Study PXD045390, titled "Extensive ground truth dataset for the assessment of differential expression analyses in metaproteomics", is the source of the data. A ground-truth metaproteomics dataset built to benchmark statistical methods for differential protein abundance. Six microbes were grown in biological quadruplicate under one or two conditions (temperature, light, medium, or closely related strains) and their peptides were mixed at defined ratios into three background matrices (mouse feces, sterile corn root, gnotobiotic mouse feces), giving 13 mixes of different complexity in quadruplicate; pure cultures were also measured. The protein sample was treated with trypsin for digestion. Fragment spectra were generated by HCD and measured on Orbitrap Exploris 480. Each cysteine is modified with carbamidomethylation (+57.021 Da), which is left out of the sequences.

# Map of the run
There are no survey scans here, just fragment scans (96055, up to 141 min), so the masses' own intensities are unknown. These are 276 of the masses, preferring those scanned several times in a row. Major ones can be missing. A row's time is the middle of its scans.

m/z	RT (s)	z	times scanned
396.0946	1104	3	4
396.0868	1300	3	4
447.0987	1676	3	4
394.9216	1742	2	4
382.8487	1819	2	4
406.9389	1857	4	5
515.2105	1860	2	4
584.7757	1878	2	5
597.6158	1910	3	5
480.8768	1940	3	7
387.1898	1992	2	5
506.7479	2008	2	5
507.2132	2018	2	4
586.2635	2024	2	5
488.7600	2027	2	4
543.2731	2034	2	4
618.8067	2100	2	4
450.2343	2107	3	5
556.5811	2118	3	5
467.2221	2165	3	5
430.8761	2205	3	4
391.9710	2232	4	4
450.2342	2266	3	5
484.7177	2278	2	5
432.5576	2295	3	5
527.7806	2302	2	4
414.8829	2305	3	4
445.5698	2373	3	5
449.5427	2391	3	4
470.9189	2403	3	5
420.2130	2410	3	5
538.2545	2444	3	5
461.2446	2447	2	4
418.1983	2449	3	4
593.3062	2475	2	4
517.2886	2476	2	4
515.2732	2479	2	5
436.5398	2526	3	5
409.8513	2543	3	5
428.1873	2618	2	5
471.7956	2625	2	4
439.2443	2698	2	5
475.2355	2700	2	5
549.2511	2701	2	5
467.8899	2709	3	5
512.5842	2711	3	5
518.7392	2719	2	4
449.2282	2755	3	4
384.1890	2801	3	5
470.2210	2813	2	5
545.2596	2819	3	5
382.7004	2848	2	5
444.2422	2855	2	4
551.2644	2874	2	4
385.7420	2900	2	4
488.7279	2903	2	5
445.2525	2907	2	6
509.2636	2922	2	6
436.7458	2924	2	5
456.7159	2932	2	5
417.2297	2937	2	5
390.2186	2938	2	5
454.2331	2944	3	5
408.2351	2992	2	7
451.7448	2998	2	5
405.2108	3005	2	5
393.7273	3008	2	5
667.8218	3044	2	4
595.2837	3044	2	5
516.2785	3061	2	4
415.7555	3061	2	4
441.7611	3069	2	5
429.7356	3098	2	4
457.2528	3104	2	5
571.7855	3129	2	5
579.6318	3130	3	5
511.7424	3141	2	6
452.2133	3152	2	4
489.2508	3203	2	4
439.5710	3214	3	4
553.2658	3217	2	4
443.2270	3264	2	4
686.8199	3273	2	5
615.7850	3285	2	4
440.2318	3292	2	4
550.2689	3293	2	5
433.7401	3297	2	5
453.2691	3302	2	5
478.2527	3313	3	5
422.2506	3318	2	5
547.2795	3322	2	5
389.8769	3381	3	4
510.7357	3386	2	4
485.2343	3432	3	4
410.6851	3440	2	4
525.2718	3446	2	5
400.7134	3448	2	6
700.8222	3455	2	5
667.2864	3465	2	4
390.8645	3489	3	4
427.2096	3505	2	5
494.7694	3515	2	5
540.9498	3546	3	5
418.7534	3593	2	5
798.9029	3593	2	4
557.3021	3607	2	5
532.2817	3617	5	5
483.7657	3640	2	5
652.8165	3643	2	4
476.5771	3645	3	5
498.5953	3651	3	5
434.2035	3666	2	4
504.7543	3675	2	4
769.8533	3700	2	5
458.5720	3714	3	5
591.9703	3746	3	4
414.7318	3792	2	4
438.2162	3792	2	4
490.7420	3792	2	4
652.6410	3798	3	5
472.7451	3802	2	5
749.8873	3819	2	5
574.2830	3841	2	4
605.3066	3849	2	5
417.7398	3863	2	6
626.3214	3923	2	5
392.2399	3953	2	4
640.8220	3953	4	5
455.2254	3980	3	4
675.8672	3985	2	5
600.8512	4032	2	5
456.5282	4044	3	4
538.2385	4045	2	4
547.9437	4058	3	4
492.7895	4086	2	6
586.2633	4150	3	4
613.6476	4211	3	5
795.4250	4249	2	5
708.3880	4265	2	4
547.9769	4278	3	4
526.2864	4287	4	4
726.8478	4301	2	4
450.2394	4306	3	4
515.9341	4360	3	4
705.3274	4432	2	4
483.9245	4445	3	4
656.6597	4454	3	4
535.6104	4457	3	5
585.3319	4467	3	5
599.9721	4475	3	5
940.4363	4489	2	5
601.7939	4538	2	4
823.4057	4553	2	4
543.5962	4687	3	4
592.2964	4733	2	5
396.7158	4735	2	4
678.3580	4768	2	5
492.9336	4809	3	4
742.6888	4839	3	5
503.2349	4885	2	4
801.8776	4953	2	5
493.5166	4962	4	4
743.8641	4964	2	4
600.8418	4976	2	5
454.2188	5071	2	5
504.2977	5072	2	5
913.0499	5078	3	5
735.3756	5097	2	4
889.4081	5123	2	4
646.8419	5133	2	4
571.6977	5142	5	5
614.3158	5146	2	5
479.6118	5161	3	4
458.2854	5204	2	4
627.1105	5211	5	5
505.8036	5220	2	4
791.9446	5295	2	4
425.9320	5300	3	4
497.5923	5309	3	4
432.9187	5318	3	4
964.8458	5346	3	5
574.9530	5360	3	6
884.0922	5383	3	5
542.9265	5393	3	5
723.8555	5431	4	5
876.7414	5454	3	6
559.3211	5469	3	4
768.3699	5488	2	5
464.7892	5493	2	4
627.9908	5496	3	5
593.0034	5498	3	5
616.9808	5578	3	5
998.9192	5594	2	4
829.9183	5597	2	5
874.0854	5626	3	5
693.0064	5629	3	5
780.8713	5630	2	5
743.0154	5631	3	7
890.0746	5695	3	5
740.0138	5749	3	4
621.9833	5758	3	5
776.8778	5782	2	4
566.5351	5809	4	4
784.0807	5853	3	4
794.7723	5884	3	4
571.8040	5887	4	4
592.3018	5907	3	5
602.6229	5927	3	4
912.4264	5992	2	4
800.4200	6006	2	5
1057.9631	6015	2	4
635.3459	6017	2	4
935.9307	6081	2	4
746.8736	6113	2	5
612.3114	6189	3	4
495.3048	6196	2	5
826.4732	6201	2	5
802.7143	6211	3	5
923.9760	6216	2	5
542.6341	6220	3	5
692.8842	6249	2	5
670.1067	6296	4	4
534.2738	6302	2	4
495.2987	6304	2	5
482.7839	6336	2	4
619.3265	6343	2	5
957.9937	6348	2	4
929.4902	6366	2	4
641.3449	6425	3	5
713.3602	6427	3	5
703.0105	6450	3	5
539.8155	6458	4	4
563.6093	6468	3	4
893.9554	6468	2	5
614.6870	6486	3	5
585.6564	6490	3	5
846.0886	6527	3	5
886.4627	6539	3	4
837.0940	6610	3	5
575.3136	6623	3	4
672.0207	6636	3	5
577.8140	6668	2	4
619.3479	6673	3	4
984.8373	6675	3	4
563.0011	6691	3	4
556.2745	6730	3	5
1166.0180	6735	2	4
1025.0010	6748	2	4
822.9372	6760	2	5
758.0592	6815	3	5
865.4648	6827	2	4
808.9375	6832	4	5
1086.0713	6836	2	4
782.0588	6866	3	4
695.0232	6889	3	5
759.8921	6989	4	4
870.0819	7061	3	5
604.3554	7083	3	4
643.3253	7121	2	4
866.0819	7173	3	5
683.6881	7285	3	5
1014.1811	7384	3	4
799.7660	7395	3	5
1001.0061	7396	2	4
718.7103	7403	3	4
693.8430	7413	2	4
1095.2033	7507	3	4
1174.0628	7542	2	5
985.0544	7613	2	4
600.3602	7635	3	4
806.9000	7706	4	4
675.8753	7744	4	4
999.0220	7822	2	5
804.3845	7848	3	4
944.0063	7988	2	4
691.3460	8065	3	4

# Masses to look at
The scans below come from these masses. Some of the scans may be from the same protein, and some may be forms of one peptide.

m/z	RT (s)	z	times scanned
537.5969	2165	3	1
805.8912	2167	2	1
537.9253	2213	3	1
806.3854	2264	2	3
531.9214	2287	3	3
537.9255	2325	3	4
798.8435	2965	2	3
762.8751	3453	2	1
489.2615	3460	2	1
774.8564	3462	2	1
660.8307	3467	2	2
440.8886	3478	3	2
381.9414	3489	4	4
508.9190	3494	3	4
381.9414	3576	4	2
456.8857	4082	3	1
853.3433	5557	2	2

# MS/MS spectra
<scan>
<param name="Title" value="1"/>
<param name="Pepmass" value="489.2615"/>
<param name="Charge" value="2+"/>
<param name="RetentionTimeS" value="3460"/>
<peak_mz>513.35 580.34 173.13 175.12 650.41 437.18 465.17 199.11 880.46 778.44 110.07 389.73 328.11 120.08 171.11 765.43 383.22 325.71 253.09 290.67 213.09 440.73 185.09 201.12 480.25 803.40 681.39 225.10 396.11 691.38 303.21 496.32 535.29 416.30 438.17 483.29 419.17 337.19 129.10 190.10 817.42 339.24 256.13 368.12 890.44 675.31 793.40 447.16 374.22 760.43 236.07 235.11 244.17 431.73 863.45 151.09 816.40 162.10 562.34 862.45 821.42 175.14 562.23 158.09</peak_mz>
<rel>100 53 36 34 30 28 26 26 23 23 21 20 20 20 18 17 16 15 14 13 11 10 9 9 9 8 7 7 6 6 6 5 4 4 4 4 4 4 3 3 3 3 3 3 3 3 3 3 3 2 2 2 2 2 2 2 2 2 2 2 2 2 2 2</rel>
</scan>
Fragment assignments: 110.07 [imm. H], 158.09 [y1-NH3+], 175.12 [y1+], 185.09 [a2+], 213.09 [b2+], 225.10 [int(DH-CO)], 253.09 [int(DH)], 303.21 [y2+], 325.71 [y5++], 328.11 [b3+], 339.24 [int(PLK)], 368.12 [int(DDH)], 374.22 [y6-H2O++], 383.22 [y6++], 416.30 [y3+], 431.73 [y7-H2O++], 437.18 [a4+], 440.73 [y7++], 447.16 [b4-H2O+], 465.17 [b4+], 480.25 [precursor-H2O++], 496.32 [y4-NH3+], 513.35 [y4+], 650.41 [y5+], 675.31 [b6+], 765.43 [y6+], 803.40 [b7+], 862.45 [y7-H2O+], 880.46 [y7+]
Ranking: {"PDDHPLKR": 0.99}
Protein: Probable periplasmic serine endoprotease DegP-like (degP1, Q1MJC5, Rhizobium johnstonii)

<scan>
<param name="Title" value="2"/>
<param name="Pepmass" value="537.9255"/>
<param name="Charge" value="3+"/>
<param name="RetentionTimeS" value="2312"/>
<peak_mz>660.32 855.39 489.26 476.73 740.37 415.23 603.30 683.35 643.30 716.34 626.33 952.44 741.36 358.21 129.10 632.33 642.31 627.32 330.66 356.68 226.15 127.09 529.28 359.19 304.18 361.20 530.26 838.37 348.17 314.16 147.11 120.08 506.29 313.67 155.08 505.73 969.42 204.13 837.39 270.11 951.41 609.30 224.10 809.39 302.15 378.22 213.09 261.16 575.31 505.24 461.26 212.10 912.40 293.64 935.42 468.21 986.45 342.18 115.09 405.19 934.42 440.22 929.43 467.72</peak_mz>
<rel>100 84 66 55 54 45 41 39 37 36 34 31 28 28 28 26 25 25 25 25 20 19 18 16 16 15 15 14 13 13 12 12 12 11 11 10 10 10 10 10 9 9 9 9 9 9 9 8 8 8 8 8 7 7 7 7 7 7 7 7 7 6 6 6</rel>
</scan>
Fragment assignments: 120.08 [imm. F], 127.09 [int(GP-CO)], 129.10 [y1-H2O+], 147.11 [y1+], 155.08 [int(GP)], 204.13 [y2+], 212.10 [int(PN)], 213.09 [int(PN(+0.98))], 261.16 [y3+], 270.11 [int(GPN(+0.98))], 293.64 [b5-NH3++], 302.15 [b5++], 304.18 [b2+], 330.66 [b6++], 342.18 [y8++], 358.21 [y4+], 361.20 [b3+], 415.23 [y5+], 461.26 [a4+], 468.21 [y11-NH3++], 476.73 [y11++], 489.26 [b4+], 505.24 [y12++], 529.28 [y6+], 575.31 [a5+], 603.30 [b5+], 609.30 [y7-NH3+], 626.33 [y7+], 632.33 [a6+], 642.31 [b6-H2O+], 643.30 [b6-NH3+], 660.32 [b6+], 683.35 [y8+], 740.37 [y9+], 838.37 [y10-NH3+], 855.39 [y10+], 912.40 [b9-NH3+], 935.42 [y11-NH3+], 952.44 [y11+], 969.42 [b10-NH3+], 986.45 [b10+]
Ranking: {"RFGQNGPN(+0.98)GGPNGPGGK": 0.95}
Protein: Probable periplasmic serine endoprotease DegP-like (degP1, Q1MJC5, Rhizobium johnstonii)

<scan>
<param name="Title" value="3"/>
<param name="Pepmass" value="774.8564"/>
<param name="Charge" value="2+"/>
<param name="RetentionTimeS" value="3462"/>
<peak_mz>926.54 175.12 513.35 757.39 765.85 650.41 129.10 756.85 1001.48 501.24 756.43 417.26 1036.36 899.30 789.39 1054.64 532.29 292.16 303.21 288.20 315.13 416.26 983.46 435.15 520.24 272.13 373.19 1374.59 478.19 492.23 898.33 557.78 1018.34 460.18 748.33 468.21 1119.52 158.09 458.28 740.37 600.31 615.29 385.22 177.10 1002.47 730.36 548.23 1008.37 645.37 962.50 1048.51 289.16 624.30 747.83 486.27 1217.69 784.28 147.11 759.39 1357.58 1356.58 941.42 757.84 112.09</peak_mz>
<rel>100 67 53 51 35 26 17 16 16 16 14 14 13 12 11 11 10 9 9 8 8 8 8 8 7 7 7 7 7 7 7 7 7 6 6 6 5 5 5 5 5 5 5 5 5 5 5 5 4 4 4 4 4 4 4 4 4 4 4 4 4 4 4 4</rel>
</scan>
Compared with scan 1, the neutral mass is about 571.19 Da heavier. Recurring here: scan 1's y1+, y2+, y4+ and y5+. Moved by the same mass: that scan's b2+ to 784.28 (b7+ here), b3+ to 899.30 (b8+ here), b4+ to 1036.36 (b9+ here), b7+ to 1374.59 (b12+ here).
Fragment assignments: 112.09 [imm. R-NH3], 158.09 [y1-NH3+], 175.12 [y1+], 177.10 [a2+], 303.21 [y2+], 435.15 [b4+], 492.23 [y8-H2O++], 501.24 [y8++], 513.35 [y4+], 520.24 [a5+], 548.23 [b5+], 557.78 [y9++], 615.29 [y10++], 650.41 [y5+], 765.85 [precursor-H2O++], 784.28 [b7+], 899.30 [b8+], 983.46 [y8-H2O+], 1001.48 [y8+], 1008.37 [a9+], 1018.34 [b9-H2O+], 1036.36 [b9+], 1356.58 [b12-H2O+], 1357.58 [b12-H2O+ isotope], 1374.59 [b12+]
Ranking: {"GFDDLPDDHPLKR plus an aluminium ion in place of three protons (+23.958 Da), site not determined": 0.90}
Protein: Probable periplasmic serine endoprotease DegP-like (degP1, Q1MJC5, Rhizobium johnstonii)

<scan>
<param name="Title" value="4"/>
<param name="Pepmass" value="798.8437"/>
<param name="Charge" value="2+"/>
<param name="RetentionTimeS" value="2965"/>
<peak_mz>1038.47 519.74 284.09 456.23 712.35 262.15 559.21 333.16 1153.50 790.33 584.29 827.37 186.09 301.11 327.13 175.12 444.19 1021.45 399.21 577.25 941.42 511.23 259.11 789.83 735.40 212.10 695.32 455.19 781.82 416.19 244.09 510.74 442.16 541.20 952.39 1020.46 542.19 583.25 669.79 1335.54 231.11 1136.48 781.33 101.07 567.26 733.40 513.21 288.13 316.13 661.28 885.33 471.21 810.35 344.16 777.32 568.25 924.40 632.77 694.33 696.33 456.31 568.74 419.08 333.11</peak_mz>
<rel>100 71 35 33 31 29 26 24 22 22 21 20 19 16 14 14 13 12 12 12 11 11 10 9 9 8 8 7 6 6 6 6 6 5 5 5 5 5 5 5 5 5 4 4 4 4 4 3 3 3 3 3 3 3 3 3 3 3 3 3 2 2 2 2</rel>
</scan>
Fragment assignments: 101.07 [imm. Q], 175.12 [y1+], 186.09 [int(GQ)], 212.10 [int(PN)], 231.11 [a2+], 244.09 [int(QD)], 259.11 [b2+], 262.15 [y2+], 288.13 [a3+], 301.11 [int(GQD)], 316.13 [b3+], 327.13 [int(DPN)], 333.16 [int(FGQ)], 399.21 [y3+], 416.19 [a4+], 442.16 [int(DPND)], 444.19 [b4+], 455.19 [int(QDPN)], 456.23 [y4+], 471.21 [y8++], 510.74 [y9-H2O++], 511.23 [y9-NH3++], 519.74 [y9++], 541.20 [b5-H2O+], 542.19 [b5-NH3+], 559.21 [b5+], 567.26 [y5-NH3+], 568.25 [y10-H2O++], 568.74 [y10-NH3++], 577.25 [y10++], 583.25 [int(PNDQQ)], 584.29 [y5+], 632.77 [y11-NH3++], 661.28 [y12-NH3++], 669.79 [y12++], 694.33 [y6-H2O+], 695.32 [y6-NH3+], 712.35 [y6+], 789.83 [precursor-H2O++], 790.33 [precursor-NH3++], 810.35 [y7-NH3+], 827.37 [y7+], 885.33 [b8+], 924.40 [y8-NH3+], 941.42 [y8+], 1020.46 [y9-H2O+], 1021.45 [y9-NH3+], 1038.47 [y9+], 1136.48 [y10-NH3+], 1153.50 [y10+], 1335.54 [b12+]
Ranking: {"(-17.03)-QFGQDPNDQQGHSR": 0.99}
Protein: Probable periplasmic serine endoprotease DegP-like (degP1, Q1MJC5, Rhizobium johnstonii)

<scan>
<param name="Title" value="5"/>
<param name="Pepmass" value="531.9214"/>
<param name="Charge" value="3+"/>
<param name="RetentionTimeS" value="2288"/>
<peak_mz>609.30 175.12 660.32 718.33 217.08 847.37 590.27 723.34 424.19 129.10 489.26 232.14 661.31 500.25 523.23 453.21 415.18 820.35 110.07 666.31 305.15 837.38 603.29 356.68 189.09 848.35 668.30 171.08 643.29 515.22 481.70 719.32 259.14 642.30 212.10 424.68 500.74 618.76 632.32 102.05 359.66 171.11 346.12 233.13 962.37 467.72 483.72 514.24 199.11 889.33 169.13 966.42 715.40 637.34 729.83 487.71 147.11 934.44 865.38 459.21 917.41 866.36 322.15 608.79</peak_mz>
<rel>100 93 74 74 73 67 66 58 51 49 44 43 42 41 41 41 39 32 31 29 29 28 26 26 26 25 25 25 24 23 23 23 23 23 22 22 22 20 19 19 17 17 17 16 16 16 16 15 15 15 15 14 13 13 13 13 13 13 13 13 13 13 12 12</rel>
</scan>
Against scan 2, the neutral mass is about 18.01 Da lighter. Shared peaks include scan 2's b4+, b5+, b6+ and y1+. Moved by the same mass, divided by the ion's charge: that scan's y10+ to 837.38, y11+ to 934.44, y11++ to 467.72.
Fragment assignments: 129.10 [y1-H2O+], 147.11 [y1+], 212.10 [int(GGP)], 305.15 [y7++], 322.15 [b6-NH3++], 459.21 [y11-NH3++], 467.72 [y11++], 487.71 [y12-NH3++], 489.26 [b4+], 590.27 [b12++], 603.29 [b5+], 609.30 [y7+], 642.30 [b6-H2O+], 643.29 [b6-NH3+], 660.32 [b6+], 666.31 [y8+], 719.32 [y16++], 723.34 [y9+], 820.35 [y10-NH3+], 837.38 [y10+], 917.41 [y11-NH3+], 934.44 [y11+]
Ranking: {"RFGQNGPNGGPN(-17.03)GPGGK": 0.70, "something unlisted": 0.30}
Protein: Probable periplasmic serine endoprotease DegP-like (degP1, Q1MJC5, Rhizobium johnstonii), if the peptide is right

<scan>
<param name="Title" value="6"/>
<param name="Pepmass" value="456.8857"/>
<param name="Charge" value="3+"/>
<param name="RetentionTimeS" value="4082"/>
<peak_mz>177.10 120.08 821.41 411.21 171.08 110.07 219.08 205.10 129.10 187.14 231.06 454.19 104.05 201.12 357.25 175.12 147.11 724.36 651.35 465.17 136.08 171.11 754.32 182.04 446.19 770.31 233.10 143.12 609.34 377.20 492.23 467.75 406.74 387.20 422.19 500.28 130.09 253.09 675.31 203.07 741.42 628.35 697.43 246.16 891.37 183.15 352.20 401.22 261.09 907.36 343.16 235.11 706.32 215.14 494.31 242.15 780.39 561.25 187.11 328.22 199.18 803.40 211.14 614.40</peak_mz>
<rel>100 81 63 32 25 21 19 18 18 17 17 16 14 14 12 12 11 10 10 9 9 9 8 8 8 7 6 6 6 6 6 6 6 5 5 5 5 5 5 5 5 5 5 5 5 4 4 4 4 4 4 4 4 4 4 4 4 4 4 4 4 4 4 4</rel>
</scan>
Compared with scan 3, the neutral mass is about 180.06 Da lighter. Shifted by that mass, divided by the ion's charge: scan 3's y8+ to 821.41 (y7+ here), y8++ to 411.21 (y7++ here), y9++ to 467.75 (y8++ here).
Fragment assignments: 110.07 [imm. H], 120.08 [imm. F], 129.10 [y1-H2O+], 130.09 [y1-NH3+], 147.11 [y1+], 177.10 [a2+], 183.15 [int(LP-CO)], 203.07 [int(DD-CO)], 205.10 [b2+], 211.14 [int(LP)], 231.06 [int(DD)], 253.09 [int(DH)], 357.25 [y3+], 411.21 [y7++], 465.17 [int(PDDH)], 467.75 [y8++], 609.34 [y5+], 675.31 [int(PDDHPL)], 724.36 [y6+], 803.40 [y7-H2O+], 821.41 [y7+]
Ranking: {"GFDDLPDDHPLK": 0.99}
Protein: Probable periplasmic serine endoprotease DegP-like (degP1, Q1MJC5, Rhizobium johnstonii)
Probably co-isolated: DM(+15.99)TIHDFDMAR (3+, m/z 456.53): 175.12 [y1+], 246.16 [y2+], 377.20 [y3+], 492.23 [y4+], 754.32 [y6+], 891.37 [y7+]

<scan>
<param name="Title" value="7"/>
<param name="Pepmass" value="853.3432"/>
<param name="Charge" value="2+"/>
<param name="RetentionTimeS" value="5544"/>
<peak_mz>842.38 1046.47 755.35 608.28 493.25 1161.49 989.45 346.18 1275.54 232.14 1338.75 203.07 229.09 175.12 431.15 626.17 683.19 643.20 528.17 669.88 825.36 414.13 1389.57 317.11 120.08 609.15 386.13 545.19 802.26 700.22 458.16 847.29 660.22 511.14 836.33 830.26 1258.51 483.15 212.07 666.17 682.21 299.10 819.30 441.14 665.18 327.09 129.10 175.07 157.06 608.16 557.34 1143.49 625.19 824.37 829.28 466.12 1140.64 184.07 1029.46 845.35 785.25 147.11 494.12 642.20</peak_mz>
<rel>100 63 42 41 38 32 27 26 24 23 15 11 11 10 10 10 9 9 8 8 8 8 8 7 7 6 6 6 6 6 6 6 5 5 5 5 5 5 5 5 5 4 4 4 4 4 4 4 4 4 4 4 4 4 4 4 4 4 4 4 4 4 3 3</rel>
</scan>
Fragment assignments: 120.08 [imm. F], 175.07 [a2+], 175.12 [y1+], 203.07 [b2+], 229.09 [int(NN)], 232.14 [y2+], 299.10 [b3-H2O+], 317.11 [b3+], 346.18 [y3+], 414.13 [b4-NH3+], 431.15 [b4+], 458.16 [int(DNNN)], 493.25 [y4+], 528.17 [b5-NH3+], 545.19 [b5+], 608.28 [y5+], 642.20 [b6-H2O+], 643.20 [b6-NH3+], 660.22 [b6+], 700.22 [b7-NH3+], 755.35 [y6+], 824.37 [y7-H2O+], 825.36 [y7-NH3+], 842.38 [y7+], 847.29 [b8-NH3+], 989.45 [y8+], 1046.47 [y9+], 1143.49 [y10-H2O+], 1161.49 [y10+], 1258.51 [y11-NH3+], 1275.54 [y11+], 1389.57 [y12+]
Ranking: {"SDNNNDGFSFDFNGR": 0.99}
Protein: Probable periplasmic serine endoprotease DegP-like (degP1, Q1MJC5, Rhizobium johnstonii)

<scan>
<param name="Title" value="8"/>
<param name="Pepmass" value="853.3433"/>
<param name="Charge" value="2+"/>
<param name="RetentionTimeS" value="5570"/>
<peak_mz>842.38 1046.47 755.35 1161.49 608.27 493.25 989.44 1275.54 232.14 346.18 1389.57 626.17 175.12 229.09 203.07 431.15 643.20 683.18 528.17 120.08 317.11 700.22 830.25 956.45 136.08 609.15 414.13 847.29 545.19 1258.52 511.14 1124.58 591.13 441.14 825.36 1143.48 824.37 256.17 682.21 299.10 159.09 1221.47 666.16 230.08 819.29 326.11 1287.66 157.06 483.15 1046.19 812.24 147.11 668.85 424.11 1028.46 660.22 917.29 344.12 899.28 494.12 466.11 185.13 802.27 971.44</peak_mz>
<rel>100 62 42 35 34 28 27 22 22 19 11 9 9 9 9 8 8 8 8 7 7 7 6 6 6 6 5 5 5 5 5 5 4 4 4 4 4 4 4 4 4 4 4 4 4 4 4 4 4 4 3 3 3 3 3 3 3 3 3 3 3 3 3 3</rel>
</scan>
The same precursor as scan 7 and at about the same time. Recurring here: scan 7's y5+, y6+, y7+, y8+, y9+, y10+, y11+ and y12+.
Fragment assignments: 120.08 [imm. F], 175.12 [y1+], 203.07 [b2+], 229.09 [int(NN)], 230.08 [int(DN)], 232.14 [y2+], 299.10 [b3-H2O+], 317.11 [b3+], 344.12 [int(DNN)], 346.18 [y3+], 414.13 [b4-NH3+], 431.15 [b4+], 493.25 [y4+], 528.17 [b5-NH3+], 545.19 [b5+], 608.27 [y5+], 643.20 [b6-NH3+], 660.22 [b6+], 700.22 [b7-NH3+], 755.35 [y6+], 824.37 [y7-H2O+], 825.36 [y7-NH3+], 842.38 [y7+], 847.29 [b8-NH3+], 971.44 [y8-H2O+], 989.44 [y8+], 1028.46 [y9-H2O+], 1046.47 [y9+], 1143.48 [y10-H2O+], 1161.49 [y10+], 1258.52 [y11-NH3+], 1275.54 [y11+], 1389.57 [y12+]
Ranking: {"SDNNNDGFSFDFNGR": 0.99}
Protein: Probable periplasmic serine endoprotease DegP-like (degP1, Q1MJC5, Rhizobium johnstonii)

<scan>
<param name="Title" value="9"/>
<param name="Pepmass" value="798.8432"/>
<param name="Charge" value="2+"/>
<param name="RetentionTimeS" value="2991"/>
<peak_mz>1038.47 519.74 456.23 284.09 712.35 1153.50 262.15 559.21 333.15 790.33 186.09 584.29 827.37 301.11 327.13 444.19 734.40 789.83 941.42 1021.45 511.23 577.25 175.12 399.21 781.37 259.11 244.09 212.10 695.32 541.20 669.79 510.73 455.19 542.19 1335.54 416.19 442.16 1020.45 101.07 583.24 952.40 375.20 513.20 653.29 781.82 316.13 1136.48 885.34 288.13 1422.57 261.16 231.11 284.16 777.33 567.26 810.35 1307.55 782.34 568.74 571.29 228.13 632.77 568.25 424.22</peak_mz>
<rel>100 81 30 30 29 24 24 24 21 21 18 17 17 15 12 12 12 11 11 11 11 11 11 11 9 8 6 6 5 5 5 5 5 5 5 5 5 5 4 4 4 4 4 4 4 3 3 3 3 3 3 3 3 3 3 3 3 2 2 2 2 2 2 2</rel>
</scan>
Same precursor as scan 4 and at about the same time. Shared peaks include that scan's y6+, y7+, y8+, y9+, y9++, y10+, y10++ and y12++.
Fragment assignments: 101.07 [imm. Q], 175.12 [y1+], 186.09 [int(GQ)], 212.10 [int(PN)], 231.11 [a2+], 244.09 [int(QD)], 259.11 [b2+], 262.15 [y2+], 288.13 [a3+], 301.11 [int(GQD)], 316.13 [b3+], 327.13 [int(DPN)], 333.15 [int(FGQ)], 399.21 [y3+], 416.19 [a4+], 442.16 [int(DPND)], 444.19 [b4+], 455.19 [int(QDPN)], 456.23 [y4+], 510.73 [y9-H2O++], 511.23 [y9-NH3++], 519.74 [y9++], 541.20 [b5-H2O+], 542.19 [b5-NH3+], 559.21 [b5+], 567.26 [y5-NH3+], 568.74 [y10-NH3++], 577.25 [y10++], 583.24 [int(PNDQQ)], 584.29 [y5+], 632.77 [y11-NH3++], 669.79 [y12++], 695.32 [y6-NH3+], 712.35 [y6+], 789.83 [precursor-H2O++], 790.33 [precursor-NH3++], 810.35 [y7-NH3+], 827.37 [y7+], 885.34 [b8+], 941.42 [y8+], 1020.45 [y9-H2O+], 1021.45 [y9-NH3+], 1038.47 [y9+], 1136.48 [y10-NH3+], 1153.50 [y10+], 1335.54 [b12+], 1422.57 [b13+]
Ranking: {"(-17.03)-QFGQDPNDQQGHSR": 0.99}
Protein: Probable periplasmic serine endoprotease DegP-like (degP1, Q1MJC5, Rhizobium johnstonii)

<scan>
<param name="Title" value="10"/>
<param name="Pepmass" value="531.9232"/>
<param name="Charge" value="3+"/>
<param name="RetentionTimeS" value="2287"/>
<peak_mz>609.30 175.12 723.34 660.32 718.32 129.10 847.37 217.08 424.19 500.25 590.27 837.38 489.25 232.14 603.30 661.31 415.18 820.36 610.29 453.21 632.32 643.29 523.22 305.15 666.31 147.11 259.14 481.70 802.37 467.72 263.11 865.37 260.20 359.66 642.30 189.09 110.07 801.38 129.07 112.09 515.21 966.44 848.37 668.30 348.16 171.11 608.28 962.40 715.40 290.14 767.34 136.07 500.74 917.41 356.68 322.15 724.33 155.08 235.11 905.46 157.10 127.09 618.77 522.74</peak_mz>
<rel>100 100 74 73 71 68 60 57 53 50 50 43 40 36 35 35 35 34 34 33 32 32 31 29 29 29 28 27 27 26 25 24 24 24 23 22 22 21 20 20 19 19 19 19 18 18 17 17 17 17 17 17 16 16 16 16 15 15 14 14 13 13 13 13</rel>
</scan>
Compared with scan 2, the neutral mass is about 18.01 Da lighter. Recurring here: scan 2's b4+, b5+, b6+ and y1+. Shifted by that mass, divided by the ion's charge: that scan's y10+ to 837.38, y11++ to 467.72.
Fragment assignments: 112.09 [imm. R-NH3], 129.10 [y1-H2O+], 147.11 [y1+], 305.15 [y7++], 322.15 [b6-NH3++], 467.72 [y11++], 489.25 [b4+], 590.27 [b12++], 603.30 [b5+], 609.30 [y7+], 618.77 [b13++], 632.32 [a6+], 642.30 [b6-H2O+], 643.29 [b6-NH3+], 660.32 [b6+], 666.31 [y8+], 723.34 [y9+], 724.33 [b16++], 820.36 [y10-NH3+], 837.38 [y10+], 917.41 [y11-NH3+]
Ranking: {"RFGQNGPNGGPN(-17.03)GPGGK": 0.70, "something unlisted": 0.30}
Protein: Probable periplasmic serine endoprotease DegP-like (degP1, Q1MJC5, Rhizobium johnstonii), if the peptide is right

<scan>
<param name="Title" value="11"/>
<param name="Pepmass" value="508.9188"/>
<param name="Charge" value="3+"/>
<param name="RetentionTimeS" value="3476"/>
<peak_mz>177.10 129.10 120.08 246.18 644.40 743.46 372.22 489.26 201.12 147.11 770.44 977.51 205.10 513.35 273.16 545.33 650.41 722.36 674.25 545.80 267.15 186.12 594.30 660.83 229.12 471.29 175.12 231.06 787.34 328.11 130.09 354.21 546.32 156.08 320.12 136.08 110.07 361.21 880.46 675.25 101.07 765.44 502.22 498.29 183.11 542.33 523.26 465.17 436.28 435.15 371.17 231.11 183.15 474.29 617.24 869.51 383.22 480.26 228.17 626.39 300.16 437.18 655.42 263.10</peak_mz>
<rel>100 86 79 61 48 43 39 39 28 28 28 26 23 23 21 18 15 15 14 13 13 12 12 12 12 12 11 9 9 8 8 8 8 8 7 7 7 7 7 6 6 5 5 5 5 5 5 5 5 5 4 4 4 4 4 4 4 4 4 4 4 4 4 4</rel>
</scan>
Against scan 3, this peptide measures about 23.96 Da lighter. Shared peaks include that scan's b4+, y1+, y4+ and y5+. Moved by the same mass, divided by the ion's charge: that scan's y8+ to 977.51, y8++ to 489.26, y9++ to 545.80.
Fragment assignments: 110.07 [imm. H], 120.08 [imm. F], 175.12 [y1+], 177.10 [a2+], 205.10 [b2+], 320.12 [b3+], 328.11 [int(PDD)], 383.22 [y6++], 435.15 [b4+], 465.17 [int(PDDH)], 480.26 [y8-H2O++], 489.26 [y8++], 513.35 [y4+], 545.80 [y9++], 650.41 [y5+], 660.83 [y11++], 765.44 [y6+], 880.46 [y7+], 977.51 [y8+]
Ranking: {"GFDDLPDDHPLKR": 0.99}
Protein: Probable periplasmic serine endoprotease DegP-like (degP1, Q1MJC5, Rhizobium johnstonii)

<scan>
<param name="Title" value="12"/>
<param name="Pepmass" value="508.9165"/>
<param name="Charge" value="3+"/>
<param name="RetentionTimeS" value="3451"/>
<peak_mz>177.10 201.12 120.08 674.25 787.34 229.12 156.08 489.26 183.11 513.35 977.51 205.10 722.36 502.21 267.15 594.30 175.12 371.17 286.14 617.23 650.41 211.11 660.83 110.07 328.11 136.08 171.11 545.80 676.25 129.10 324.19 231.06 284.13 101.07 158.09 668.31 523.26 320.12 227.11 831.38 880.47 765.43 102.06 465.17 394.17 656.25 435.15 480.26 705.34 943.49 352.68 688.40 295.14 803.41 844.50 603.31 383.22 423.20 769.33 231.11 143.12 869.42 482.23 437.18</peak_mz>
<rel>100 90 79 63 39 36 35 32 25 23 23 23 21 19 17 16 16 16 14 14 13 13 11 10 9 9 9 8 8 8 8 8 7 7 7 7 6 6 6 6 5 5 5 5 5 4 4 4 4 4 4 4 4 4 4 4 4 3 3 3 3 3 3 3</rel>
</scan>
Same precursor as scan 11 and at about the same time. Recurring here: that scan's y5+, y6+, y6++, y7+, y8+, y8++, y9++ and y11++.
Fragment assignments: 110.07 [imm. H], 120.08 [imm. F], 158.09 [y1-NH3+], 175.12 [y1+], 177.10 [a2+], 205.10 [b2+], 320.12 [b3+], 328.11 [int(PDD)], 383.22 [y6++], 435.15 [b4+], 465.17 [int(PDDH)], 480.26 [y8-H2O++], 489.26 [y8++], 513.35 [y4+], 545.80 [y9++], 603.31 [y10++], 650.41 [y5+], 660.83 [y11++], 765.43 [y6+], 880.47 [y7+], 977.51 [y8+]
Ranking: {"GFDDLPDDHPLKR": 0.99}
Protein: Probable periplasmic serine endoprotease DegP-like (degP1, Q1MJC5, Rhizobium johnstonii)
Probably co-isolated: EVLGDMSGAH (2+, m/z 508.23): 156.08 [y1+], 227.11 [y2+], 229.12 [b2+], 284.13 [y3+], 371.17 [y4+], 502.21 [y5+], 617.23 [y6+], 674.25 [y7+], 787.34 [y8+]

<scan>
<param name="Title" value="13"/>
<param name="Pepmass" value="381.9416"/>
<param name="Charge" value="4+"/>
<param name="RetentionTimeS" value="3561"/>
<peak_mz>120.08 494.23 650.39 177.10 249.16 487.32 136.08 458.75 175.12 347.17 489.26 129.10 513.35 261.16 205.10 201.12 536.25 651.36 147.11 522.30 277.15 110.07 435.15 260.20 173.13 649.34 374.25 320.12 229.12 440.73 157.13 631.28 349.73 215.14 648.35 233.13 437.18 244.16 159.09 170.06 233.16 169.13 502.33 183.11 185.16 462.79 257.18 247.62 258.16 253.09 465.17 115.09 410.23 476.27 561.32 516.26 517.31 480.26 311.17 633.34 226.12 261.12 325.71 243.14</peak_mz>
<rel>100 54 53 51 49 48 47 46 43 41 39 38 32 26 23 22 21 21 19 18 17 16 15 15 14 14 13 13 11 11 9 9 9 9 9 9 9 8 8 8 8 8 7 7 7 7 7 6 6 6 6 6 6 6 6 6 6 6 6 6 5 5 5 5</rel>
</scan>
The same neutral mass as scan 11, in a different charge state. Recurring here: that scan's b2+, b3+, b4+, y1+, y4+ and y8++.
Fragment assignments: 110.07 [imm. H], 120.08 [imm. F], 175.12 [y1+], 177.10 [a2+], 205.10 [b2+], 257.18 [y4++], 320.12 [b3+], 325.71 [y5++], 435.15 [b4+], 440.73 [y7++], 465.17 [int(PDDH)], 480.26 [y8-H2O++], 489.26 [y8++], 513.35 [y4+]
Ranking: {"GFDDLPDDHPLKR": 0.99}
Protein: Probable periplasmic serine endoprotease DegP-like (degP1, Q1MJC5, Rhizobium johnstonii)

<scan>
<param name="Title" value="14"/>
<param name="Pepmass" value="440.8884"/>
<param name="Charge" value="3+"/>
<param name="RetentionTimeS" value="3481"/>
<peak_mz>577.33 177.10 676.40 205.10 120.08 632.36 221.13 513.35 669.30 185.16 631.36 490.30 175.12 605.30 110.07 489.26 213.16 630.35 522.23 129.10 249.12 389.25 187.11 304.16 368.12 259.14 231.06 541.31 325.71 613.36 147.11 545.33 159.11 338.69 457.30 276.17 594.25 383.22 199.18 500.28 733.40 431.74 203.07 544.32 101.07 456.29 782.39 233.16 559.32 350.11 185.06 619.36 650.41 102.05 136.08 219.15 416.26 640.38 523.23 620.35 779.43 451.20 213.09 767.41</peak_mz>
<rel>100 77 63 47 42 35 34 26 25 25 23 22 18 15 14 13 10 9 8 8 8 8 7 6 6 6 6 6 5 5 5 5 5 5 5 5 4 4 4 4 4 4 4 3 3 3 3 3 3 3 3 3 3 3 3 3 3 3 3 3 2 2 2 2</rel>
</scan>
Compared with scan 12, this peptide measures about 204.08 Da lighter. The peaks in common include scan 12's y1+, y4+, y5+, y6++ and y8++. Moved by the same mass: scan 12's b4+ to 231.06 (b2+ here).
Fragment assignments: 110.07 [imm. H], 175.12 [y1+], 203.07 [a2+], 231.06 [b2+], 325.71 [y5++], 383.22 [y6++], 489.26 [y8++], 513.35 [y4+], 650.41 [y5+]
Ranking: {"DDLPDDHPLKR": 0.85, "something unlisted": 0.15}
Protein: Probable periplasmic serine endoprotease DegP-like (degP1, Q1MJC5, Rhizobium johnstonii)

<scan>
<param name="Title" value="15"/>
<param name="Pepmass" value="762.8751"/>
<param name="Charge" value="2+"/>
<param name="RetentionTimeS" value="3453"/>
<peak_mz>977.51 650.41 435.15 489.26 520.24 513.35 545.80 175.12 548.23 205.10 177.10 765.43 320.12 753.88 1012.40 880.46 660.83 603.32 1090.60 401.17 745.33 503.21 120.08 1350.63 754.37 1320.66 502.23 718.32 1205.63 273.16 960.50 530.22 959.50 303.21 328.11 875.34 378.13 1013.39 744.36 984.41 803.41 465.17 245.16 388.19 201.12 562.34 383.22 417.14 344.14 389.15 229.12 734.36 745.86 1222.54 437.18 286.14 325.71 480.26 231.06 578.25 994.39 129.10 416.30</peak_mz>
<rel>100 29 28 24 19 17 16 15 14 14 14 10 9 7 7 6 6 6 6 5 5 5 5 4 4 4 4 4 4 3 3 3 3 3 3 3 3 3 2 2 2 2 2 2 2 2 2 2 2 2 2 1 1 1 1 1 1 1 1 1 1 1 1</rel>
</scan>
The same neutral mass as scan 11, at another charge and at about the same time. Shared peaks include scan 11's y5+, y6+, y6++, y7+, y8+, y8++, y9++ and y11++.
Fragment assignments: 120.08 [imm. F], 175.12 [y1+], 177.10 [a2+], 201.12 [int(DL-CO)], 205.10 [b2+], 229.12 [int(DL)], 231.06 [int(DD)], 303.21 [y2+], 320.12 [b3+], 328.11 [int(PDD)], 344.14 [int(DDL)], 378.13 [int(FDD)], 383.22 [y6++], 416.30 [y3+], 417.14 [b4-H2O+], 435.15 [b4+], 465.17 [int(PDDH)], 480.26 [y8-H2O++], 489.26 [y8++], 513.35 [y4+], 520.24 [a5+], 530.22 [b5-H2O+], 545.80 [y9++], 548.23 [b5+], 603.32 [y10++], 650.41 [y5+], 660.83 [y11++], 734.36 [y12++], 753.88 [precursor-H2O++], 765.43 [y6+], 875.34 [b8+], 880.46 [y7+], 959.50 [y8-H2O+], 977.51 [y8+], 984.41 [a9+], 994.39 [b9-H2O+], 1012.40 [b9+], 1090.60 [y9+], 1205.63 [y10+], 1222.54 [b11+], 1320.66 [y11+], 1350.63 [b12+]
Ranking: {"GFDDLPDDHPLKR": 0.99}
Protein: Probable periplasmic serine endoprotease DegP-like (degP1, Q1MJC5, Rhizobium johnstonii)

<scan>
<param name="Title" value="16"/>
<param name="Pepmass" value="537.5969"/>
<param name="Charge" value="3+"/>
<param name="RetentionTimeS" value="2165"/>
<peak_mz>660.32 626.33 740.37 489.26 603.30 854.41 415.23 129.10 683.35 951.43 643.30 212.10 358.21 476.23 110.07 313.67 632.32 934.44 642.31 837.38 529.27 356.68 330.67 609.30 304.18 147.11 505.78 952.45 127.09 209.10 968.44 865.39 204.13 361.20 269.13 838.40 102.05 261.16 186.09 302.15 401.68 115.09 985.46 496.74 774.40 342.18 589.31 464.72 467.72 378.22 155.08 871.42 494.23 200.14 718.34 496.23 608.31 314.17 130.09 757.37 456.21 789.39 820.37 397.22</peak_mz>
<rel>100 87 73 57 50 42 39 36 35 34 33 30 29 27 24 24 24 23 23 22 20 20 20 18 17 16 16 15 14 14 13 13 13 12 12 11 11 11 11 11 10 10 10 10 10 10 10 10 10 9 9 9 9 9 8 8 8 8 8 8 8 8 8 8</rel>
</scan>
Against scan 2, this peptide measures about 0.99 Da lighter. Shared peaks include scan 2's y3+, y4+, y5+, y6+, y7+, y8+, y8++ and y9+. Shifted by that mass, divided by the ion's charge: scan 2's b10+ to 985.46, y10+ to 854.41, y11++ to 476.23.
Fragment assignments: 127.09 [int(GP-CO)], 129.10 [y1-H2O+], 130.09 [y1-NH3+], 147.11 [y1+], 155.08 [int(GP)], 186.09 [int(GQ)], 204.13 [y2+], 212.10 [int(PN)], 261.16 [y3+], 269.13 [int(NGP)], 302.15 [b5++], 304.18 [b2+], 313.67 [y7++], 330.67 [b6++], 342.18 [y8++], 358.21 [y4+], 361.20 [b3+], 415.23 [y5+], 456.21 [b9-NH3++], 464.72 [b9++], 467.72 [y11-NH3++], 476.23 [y11++], 489.26 [b4+], 496.23 [y12-NH3++], 496.74 [y12-NH3++ isotope], 529.27 [y6+], 603.30 [b5+], 609.30 [y7-NH3+], 626.33 [y7+], 632.32 [a6+], 642.31 [b6-H2O+], 643.30 [b6-NH3+], 660.32 [b6+], 683.35 [y8+], 740.37 [y9+], 757.37 [b7+], 837.38 [y10-NH3+], 854.41 [y10+], 871.42 [b8+], 934.44 [y11-NH3+], 968.44 [b10-NH3+], 985.46 [b10+]
Ranking: {"RFGQNGPNGGPNGPGGK": 0.99}
Protein: Probable periplasmic serine endoprotease DegP-like (degP1, Q1MJC5, Rhizobium johnstonii)

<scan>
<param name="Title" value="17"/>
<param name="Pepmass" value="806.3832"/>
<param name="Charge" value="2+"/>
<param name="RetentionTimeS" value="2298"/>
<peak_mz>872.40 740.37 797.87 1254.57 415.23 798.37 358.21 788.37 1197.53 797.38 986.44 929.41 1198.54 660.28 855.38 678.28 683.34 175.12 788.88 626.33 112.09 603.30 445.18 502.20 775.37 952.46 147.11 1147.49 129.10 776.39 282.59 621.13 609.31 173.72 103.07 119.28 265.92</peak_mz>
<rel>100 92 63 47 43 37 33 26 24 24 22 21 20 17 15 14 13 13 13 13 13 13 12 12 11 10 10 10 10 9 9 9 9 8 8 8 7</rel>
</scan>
Same neutral mass as scan 2, at another charge and at about the same time. Recurring here: scan 2's y1+, y4+, y5+, y7+, y8+, y9+, y10+ and y11+.
Fragment assignments: 112.09 [imm. R-NH3], 129.10 [y1-H2O+], 147.11 [y1+], 358.21 [y4+], 415.23 [y5+], 603.30 [b5+], 609.31 [y7-NH3+], 626.33 [y7+], 683.34 [y8+], 740.37 [y9+], 797.38 [precursor-H2O++], 797.87 [precursor-NH3++], 855.38 [y10+], 872.40 [b8+], 929.41 [b9+], 952.46 [y11+], 986.44 [b10+], 1197.53 [b12+], 1254.57 [b13+]
Ranking: {"RFGQNGPN(+0.98)GGPNGPGGK": 0.99}
Protein: Probable periplasmic serine endoprotease DegP-like (degP1, Q1MJC5, Rhizobium johnstonii)

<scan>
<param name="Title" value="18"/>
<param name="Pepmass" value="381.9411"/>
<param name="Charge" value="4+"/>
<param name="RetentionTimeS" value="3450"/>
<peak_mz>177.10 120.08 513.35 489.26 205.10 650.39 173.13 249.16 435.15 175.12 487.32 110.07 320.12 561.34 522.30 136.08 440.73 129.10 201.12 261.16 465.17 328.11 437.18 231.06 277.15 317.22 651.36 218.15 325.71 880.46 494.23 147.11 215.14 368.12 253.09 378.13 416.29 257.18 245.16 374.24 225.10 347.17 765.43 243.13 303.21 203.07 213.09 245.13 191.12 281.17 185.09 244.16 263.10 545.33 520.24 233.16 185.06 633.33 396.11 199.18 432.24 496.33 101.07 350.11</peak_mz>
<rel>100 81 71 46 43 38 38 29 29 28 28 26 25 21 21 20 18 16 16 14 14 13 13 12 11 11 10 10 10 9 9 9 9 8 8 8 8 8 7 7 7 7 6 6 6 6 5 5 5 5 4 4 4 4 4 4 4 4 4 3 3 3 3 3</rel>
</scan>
The same neutral mass as scan 15, in a different charge state and at about the same time. The peaks in common include scan 15's b4+, y1+, y2+, y3+, y4+, y6+, y7+ and y8++.
Fragment assignments: 110.07 [imm. H], 120.08 [imm. F], 175.12 [y1+], 177.10 [a2+], 185.09 [int(PD-CO)], 203.07 [int(DD-CO)], 205.10 [b2+], 213.09 [int(PD)], 225.10 [int(DH-CO)], 231.06 [int(DD)], 253.09 [int(DH)], 257.18 [y4++], 263.10 [int(FD)], 303.21 [y2+], 320.12 [b3+], 325.71 [y5++], 328.11 [int(PDD)], 368.12 [int(DDH)], 378.13 [int(FDD)], 416.29 [y3+], 435.15 [b4+], 440.73 [y7++], 465.17 [int(PDDH)], 489.26 [y8++], 496.33 [y4-NH3+], 513.35 [y4+], 765.43 [y6+], 880.46 [y7+]
Ranking: {"GFDDLPDDHPLKR": 0.99}
Protein: Probable periplasmic serine endoprotease DegP-like (degP1, Q1MJC5, Rhizobium johnstonii)

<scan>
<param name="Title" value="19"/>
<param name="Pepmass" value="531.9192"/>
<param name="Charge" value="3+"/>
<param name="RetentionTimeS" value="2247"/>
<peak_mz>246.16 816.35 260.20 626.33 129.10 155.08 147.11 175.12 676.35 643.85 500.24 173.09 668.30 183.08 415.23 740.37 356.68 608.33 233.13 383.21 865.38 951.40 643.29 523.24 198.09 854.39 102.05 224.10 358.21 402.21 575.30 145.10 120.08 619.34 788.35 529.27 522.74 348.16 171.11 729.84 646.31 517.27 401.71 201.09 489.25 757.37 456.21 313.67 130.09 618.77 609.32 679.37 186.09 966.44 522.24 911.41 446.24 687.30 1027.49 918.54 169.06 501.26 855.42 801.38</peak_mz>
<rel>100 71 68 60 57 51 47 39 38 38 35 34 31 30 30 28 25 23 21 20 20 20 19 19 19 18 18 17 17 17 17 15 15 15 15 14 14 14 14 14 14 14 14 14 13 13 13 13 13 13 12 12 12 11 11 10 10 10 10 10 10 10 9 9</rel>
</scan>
Fragment assignments: 120.08 [imm. F], 129.10 [y1-H2O+], 130.09 [y1-NH3+], 147.11 [y1+], 313.67 [y7++], 358.21 [y4+], 415.23 [y5+], 456.21 [b9++], 489.25 [b4+], 529.27 [y6+], 618.77 [b13++], 626.33 [y7+], 643.29 [b6+], 687.30 [b15-NH3++], 740.37 [y9+], 854.39 [b8+], 911.41 [b9+], 951.40 [b10-NH3+]
Ranking: {"RFGQN(-17.03)GPNGGPNGPGGK": 0.45, "RFGQNGPN(-17.03)GGPNGPGGK": 0.25, "something unlisted": 0.30}
The site of the modification is ambiguous.
Protein: Probable periplasmic serine endoprotease DegP-like (degP1, Q1MJC5, Rhizobium johnstonii), if the peptide is right

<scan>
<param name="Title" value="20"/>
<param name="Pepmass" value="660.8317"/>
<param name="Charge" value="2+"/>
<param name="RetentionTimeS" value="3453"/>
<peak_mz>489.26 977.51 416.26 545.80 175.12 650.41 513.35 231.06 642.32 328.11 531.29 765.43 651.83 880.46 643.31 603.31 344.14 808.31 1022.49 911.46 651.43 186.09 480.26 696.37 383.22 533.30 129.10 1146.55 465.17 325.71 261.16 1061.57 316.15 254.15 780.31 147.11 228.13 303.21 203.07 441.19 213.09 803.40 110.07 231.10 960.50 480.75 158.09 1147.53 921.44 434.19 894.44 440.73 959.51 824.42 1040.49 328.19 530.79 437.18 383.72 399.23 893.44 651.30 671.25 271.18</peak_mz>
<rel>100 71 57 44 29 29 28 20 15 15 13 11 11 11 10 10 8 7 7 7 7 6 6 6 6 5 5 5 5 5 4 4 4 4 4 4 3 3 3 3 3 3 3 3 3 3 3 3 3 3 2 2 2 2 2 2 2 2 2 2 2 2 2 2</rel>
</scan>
Same neutral mass as scan 14, in a different charge state and at about the same time. Shared peaks include that scan's b2+, y1+, y4+, y5+, y5++, y6++ and y8++.
Fragment assignments: 110.07 [imm. H], 158.09 [y1-NH3+], 175.12 [y1+], 203.07 [a2+], 213.09 [int(PD)], 231.06 [b2+], 303.21 [y2+], 316.15 [a3+], 325.71 [y5++], 328.11 [int(PDD)], 344.14 [b3+], 383.22 [y6++], 440.73 [y7++], 441.19 [b4+], 465.17 [int(PDDH)], 480.26 [y8-H2O++], 480.75 [y8-NH3++], 489.26 [y8++], 513.35 [y4+], 545.80 [y9++], 603.31 [y10++], 650.41 [y5+], 651.83 [precursor-H2O++], 671.25 [b6+], 765.43 [y6+], 780.31 [a7+], 808.31 [b7+], 880.46 [y7+], 959.51 [y8-H2O+], 960.50 [y8-NH3+], 977.51 [y8+], 1146.55 [b10+]
Ranking: {"DDLPDDHPLKR": 0.99}
Protein: Probable periplasmic serine endoprotease DegP-like (degP1, Q1MJC5, Rhizobium johnstonii)

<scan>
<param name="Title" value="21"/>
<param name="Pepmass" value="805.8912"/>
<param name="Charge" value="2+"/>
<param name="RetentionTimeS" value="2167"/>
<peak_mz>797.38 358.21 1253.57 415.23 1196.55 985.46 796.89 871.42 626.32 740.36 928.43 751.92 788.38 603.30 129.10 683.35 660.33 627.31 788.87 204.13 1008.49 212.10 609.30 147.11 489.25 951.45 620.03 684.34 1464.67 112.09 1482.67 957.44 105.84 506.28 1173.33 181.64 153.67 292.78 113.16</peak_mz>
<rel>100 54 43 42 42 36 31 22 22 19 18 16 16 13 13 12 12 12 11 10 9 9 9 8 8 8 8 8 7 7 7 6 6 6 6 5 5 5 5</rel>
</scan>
The same neutral mass as scan 16, in a different charge state and at about the same time. The peaks in common include scan 16's b10+, y1+, y2+, y4+, y5+, y7+, y8+ and y9+.
Fragment assignments: 112.09 [imm. R-NH3], 129.10 [y1-H2O+], 147.11 [y1+], 204.13 [y2+], 212.10 [int(PN)], 358.21 [y4+], 415.23 [y5+], 489.25 [b4+], 603.30 [b5+], 609.30 [y7-NH3+], 626.32 [y7+], 660.33 [b6+], 683.35 [y8+], 740.36 [y9+], 796.89 [precursor-H2O++], 797.38 [precursor-NH3++], 871.42 [b8+], 928.43 [b9+], 951.45 [y11+], 985.46 [b10+], 1008.49 [y12+], 1196.55 [b12+], 1253.57 [b13+], 1464.67 [b16+]
Ranking: {"RFGQNGPNGGPNGPGGK": 0.99}
Protein: Probable periplasmic serine endoprotease DegP-like (degP1, Q1MJC5, Rhizobium johnstonii)

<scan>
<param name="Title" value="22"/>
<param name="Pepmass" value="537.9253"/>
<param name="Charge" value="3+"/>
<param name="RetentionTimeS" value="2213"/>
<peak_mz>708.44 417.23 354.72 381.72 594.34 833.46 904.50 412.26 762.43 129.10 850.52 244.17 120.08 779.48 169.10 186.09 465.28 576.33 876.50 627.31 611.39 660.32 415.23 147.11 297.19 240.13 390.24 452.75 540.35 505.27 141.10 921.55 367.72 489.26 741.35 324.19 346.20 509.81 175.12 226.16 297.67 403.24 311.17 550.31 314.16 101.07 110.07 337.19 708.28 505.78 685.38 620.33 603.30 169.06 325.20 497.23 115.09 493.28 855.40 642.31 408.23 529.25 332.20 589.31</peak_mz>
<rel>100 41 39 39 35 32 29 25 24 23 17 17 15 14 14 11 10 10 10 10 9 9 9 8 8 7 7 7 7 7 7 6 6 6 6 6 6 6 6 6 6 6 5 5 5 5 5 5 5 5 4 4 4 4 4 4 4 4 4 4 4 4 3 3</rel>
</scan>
The same precursor as scan 2, but 2 min earlier. A modification may sit on another residue here, which would move the fragments between the two sites. The peaks in common include scan 2's b4+, b5+, b6+, y1+, y5+ and y10+.
Fragment assignments: 101.07 [imm. Q], 120.08 [imm. F], 129.10 [y1-H2O+], 147.11 [y1+], 314.16 [y7++], 415.23 [y5+], 489.26 [b4+], 603.30 [b5+], 627.31 [y7+], 642.31 [b6-H2O+], 660.32 [b6+], 741.35 [y9+], 855.40 [y10+]
Ranking: {"RFGQNGPNGGPN(+0.98)GPGGK": 0.90}
Protein: Probable periplasmic serine endoprotease DegP-like (degP1, Q1MJC5, Rhizobium johnstonii)

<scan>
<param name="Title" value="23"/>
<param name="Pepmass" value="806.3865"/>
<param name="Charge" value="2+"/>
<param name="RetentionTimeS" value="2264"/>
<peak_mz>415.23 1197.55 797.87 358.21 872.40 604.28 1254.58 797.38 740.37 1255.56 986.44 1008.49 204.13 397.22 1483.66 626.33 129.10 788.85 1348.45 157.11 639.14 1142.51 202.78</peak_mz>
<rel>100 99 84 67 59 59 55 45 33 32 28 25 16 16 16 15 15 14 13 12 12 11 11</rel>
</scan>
The same neutral mass as scan 2, at another charge. A modification may sit on another residue here, which would move the fragments between the two sites. Recurring here: scan 2's b10+, y2+, y4+, y5+, y7+ and y9+.
Fragment assignments: 129.10 [y1-H2O+], 204.13 [y2+], 358.21 [y4+], 415.23 [y5+], 604.28 [b5+], 626.33 [y7+], 740.37 [y9+], 797.38 [precursor-H2O++], 797.87 [precursor-NH3++], 872.40 [b8+], 986.44 [b10+], 1008.49 [y12+], 1197.55 [b12+], 1254.58 [b13+]
Ranking: {"RFGQN(+0.98)GPNGGPNGPGGK": 0.85, "something unlisted": 0.15}
Protein: Probable periplasmic serine endoprotease DegP-like (degP1, Q1MJC5, Rhizobium johnstonii)

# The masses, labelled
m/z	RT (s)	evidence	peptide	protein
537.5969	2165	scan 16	RFGQNGPNGGPNGPGGK	degP1
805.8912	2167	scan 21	RFGQNGPNGGPNGPGGK	degP1
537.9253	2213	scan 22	RFGQNGPNGGPN(+0.98)GPGGK	degP1
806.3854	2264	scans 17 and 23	RFGQNGPN(+0.98)GGPNGPGGK	degP1
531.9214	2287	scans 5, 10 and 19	RFGQNGPNGGPN(-17.03)GPGGK (uncertain)	degP1, if the peptide is right
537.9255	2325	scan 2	RFGQNGPN(+0.98)GGPNGPGGK	degP1
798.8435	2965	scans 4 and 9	(-17.03)-QFGQDPNDQQGHSR	degP1
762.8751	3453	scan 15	GFDDLPDDHPLKR	degP1
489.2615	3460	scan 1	PDDHPLKR	degP1
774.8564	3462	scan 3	GFDDLPDDHPLKR + an aluminium ion in place of three protons (+23.958 Da) (site open)	degP1
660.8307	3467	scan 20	DDLPDDHPLKR	degP1
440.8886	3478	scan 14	DDLPDDHPLKR	degP1
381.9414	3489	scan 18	GFDDLPDDHPLKR	degP1
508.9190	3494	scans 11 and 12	GFDDLPDDHPLKR	degP1
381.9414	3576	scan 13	GFDDLPDDHPLKR	degP1
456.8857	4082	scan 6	GFDDLPDDHPLK	degP1
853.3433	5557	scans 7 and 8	SDNNNDGFSFDFNGR	degP1

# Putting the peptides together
- Scans 1, 2, 3, 4, 6, 7, 8, 9, 11, 12, 13, 14, 15, 16, 17, 18, 20, 21, 22 and 23: 7 peptides of Probable periplasmic serine endoprotease DegP-like (degP1, Q1MJC5, Rhizobium johnstonii). These scans cover residues 78-105 and 109-139 of its 531 residues. Scans 5, 10 and 19 may belong here too.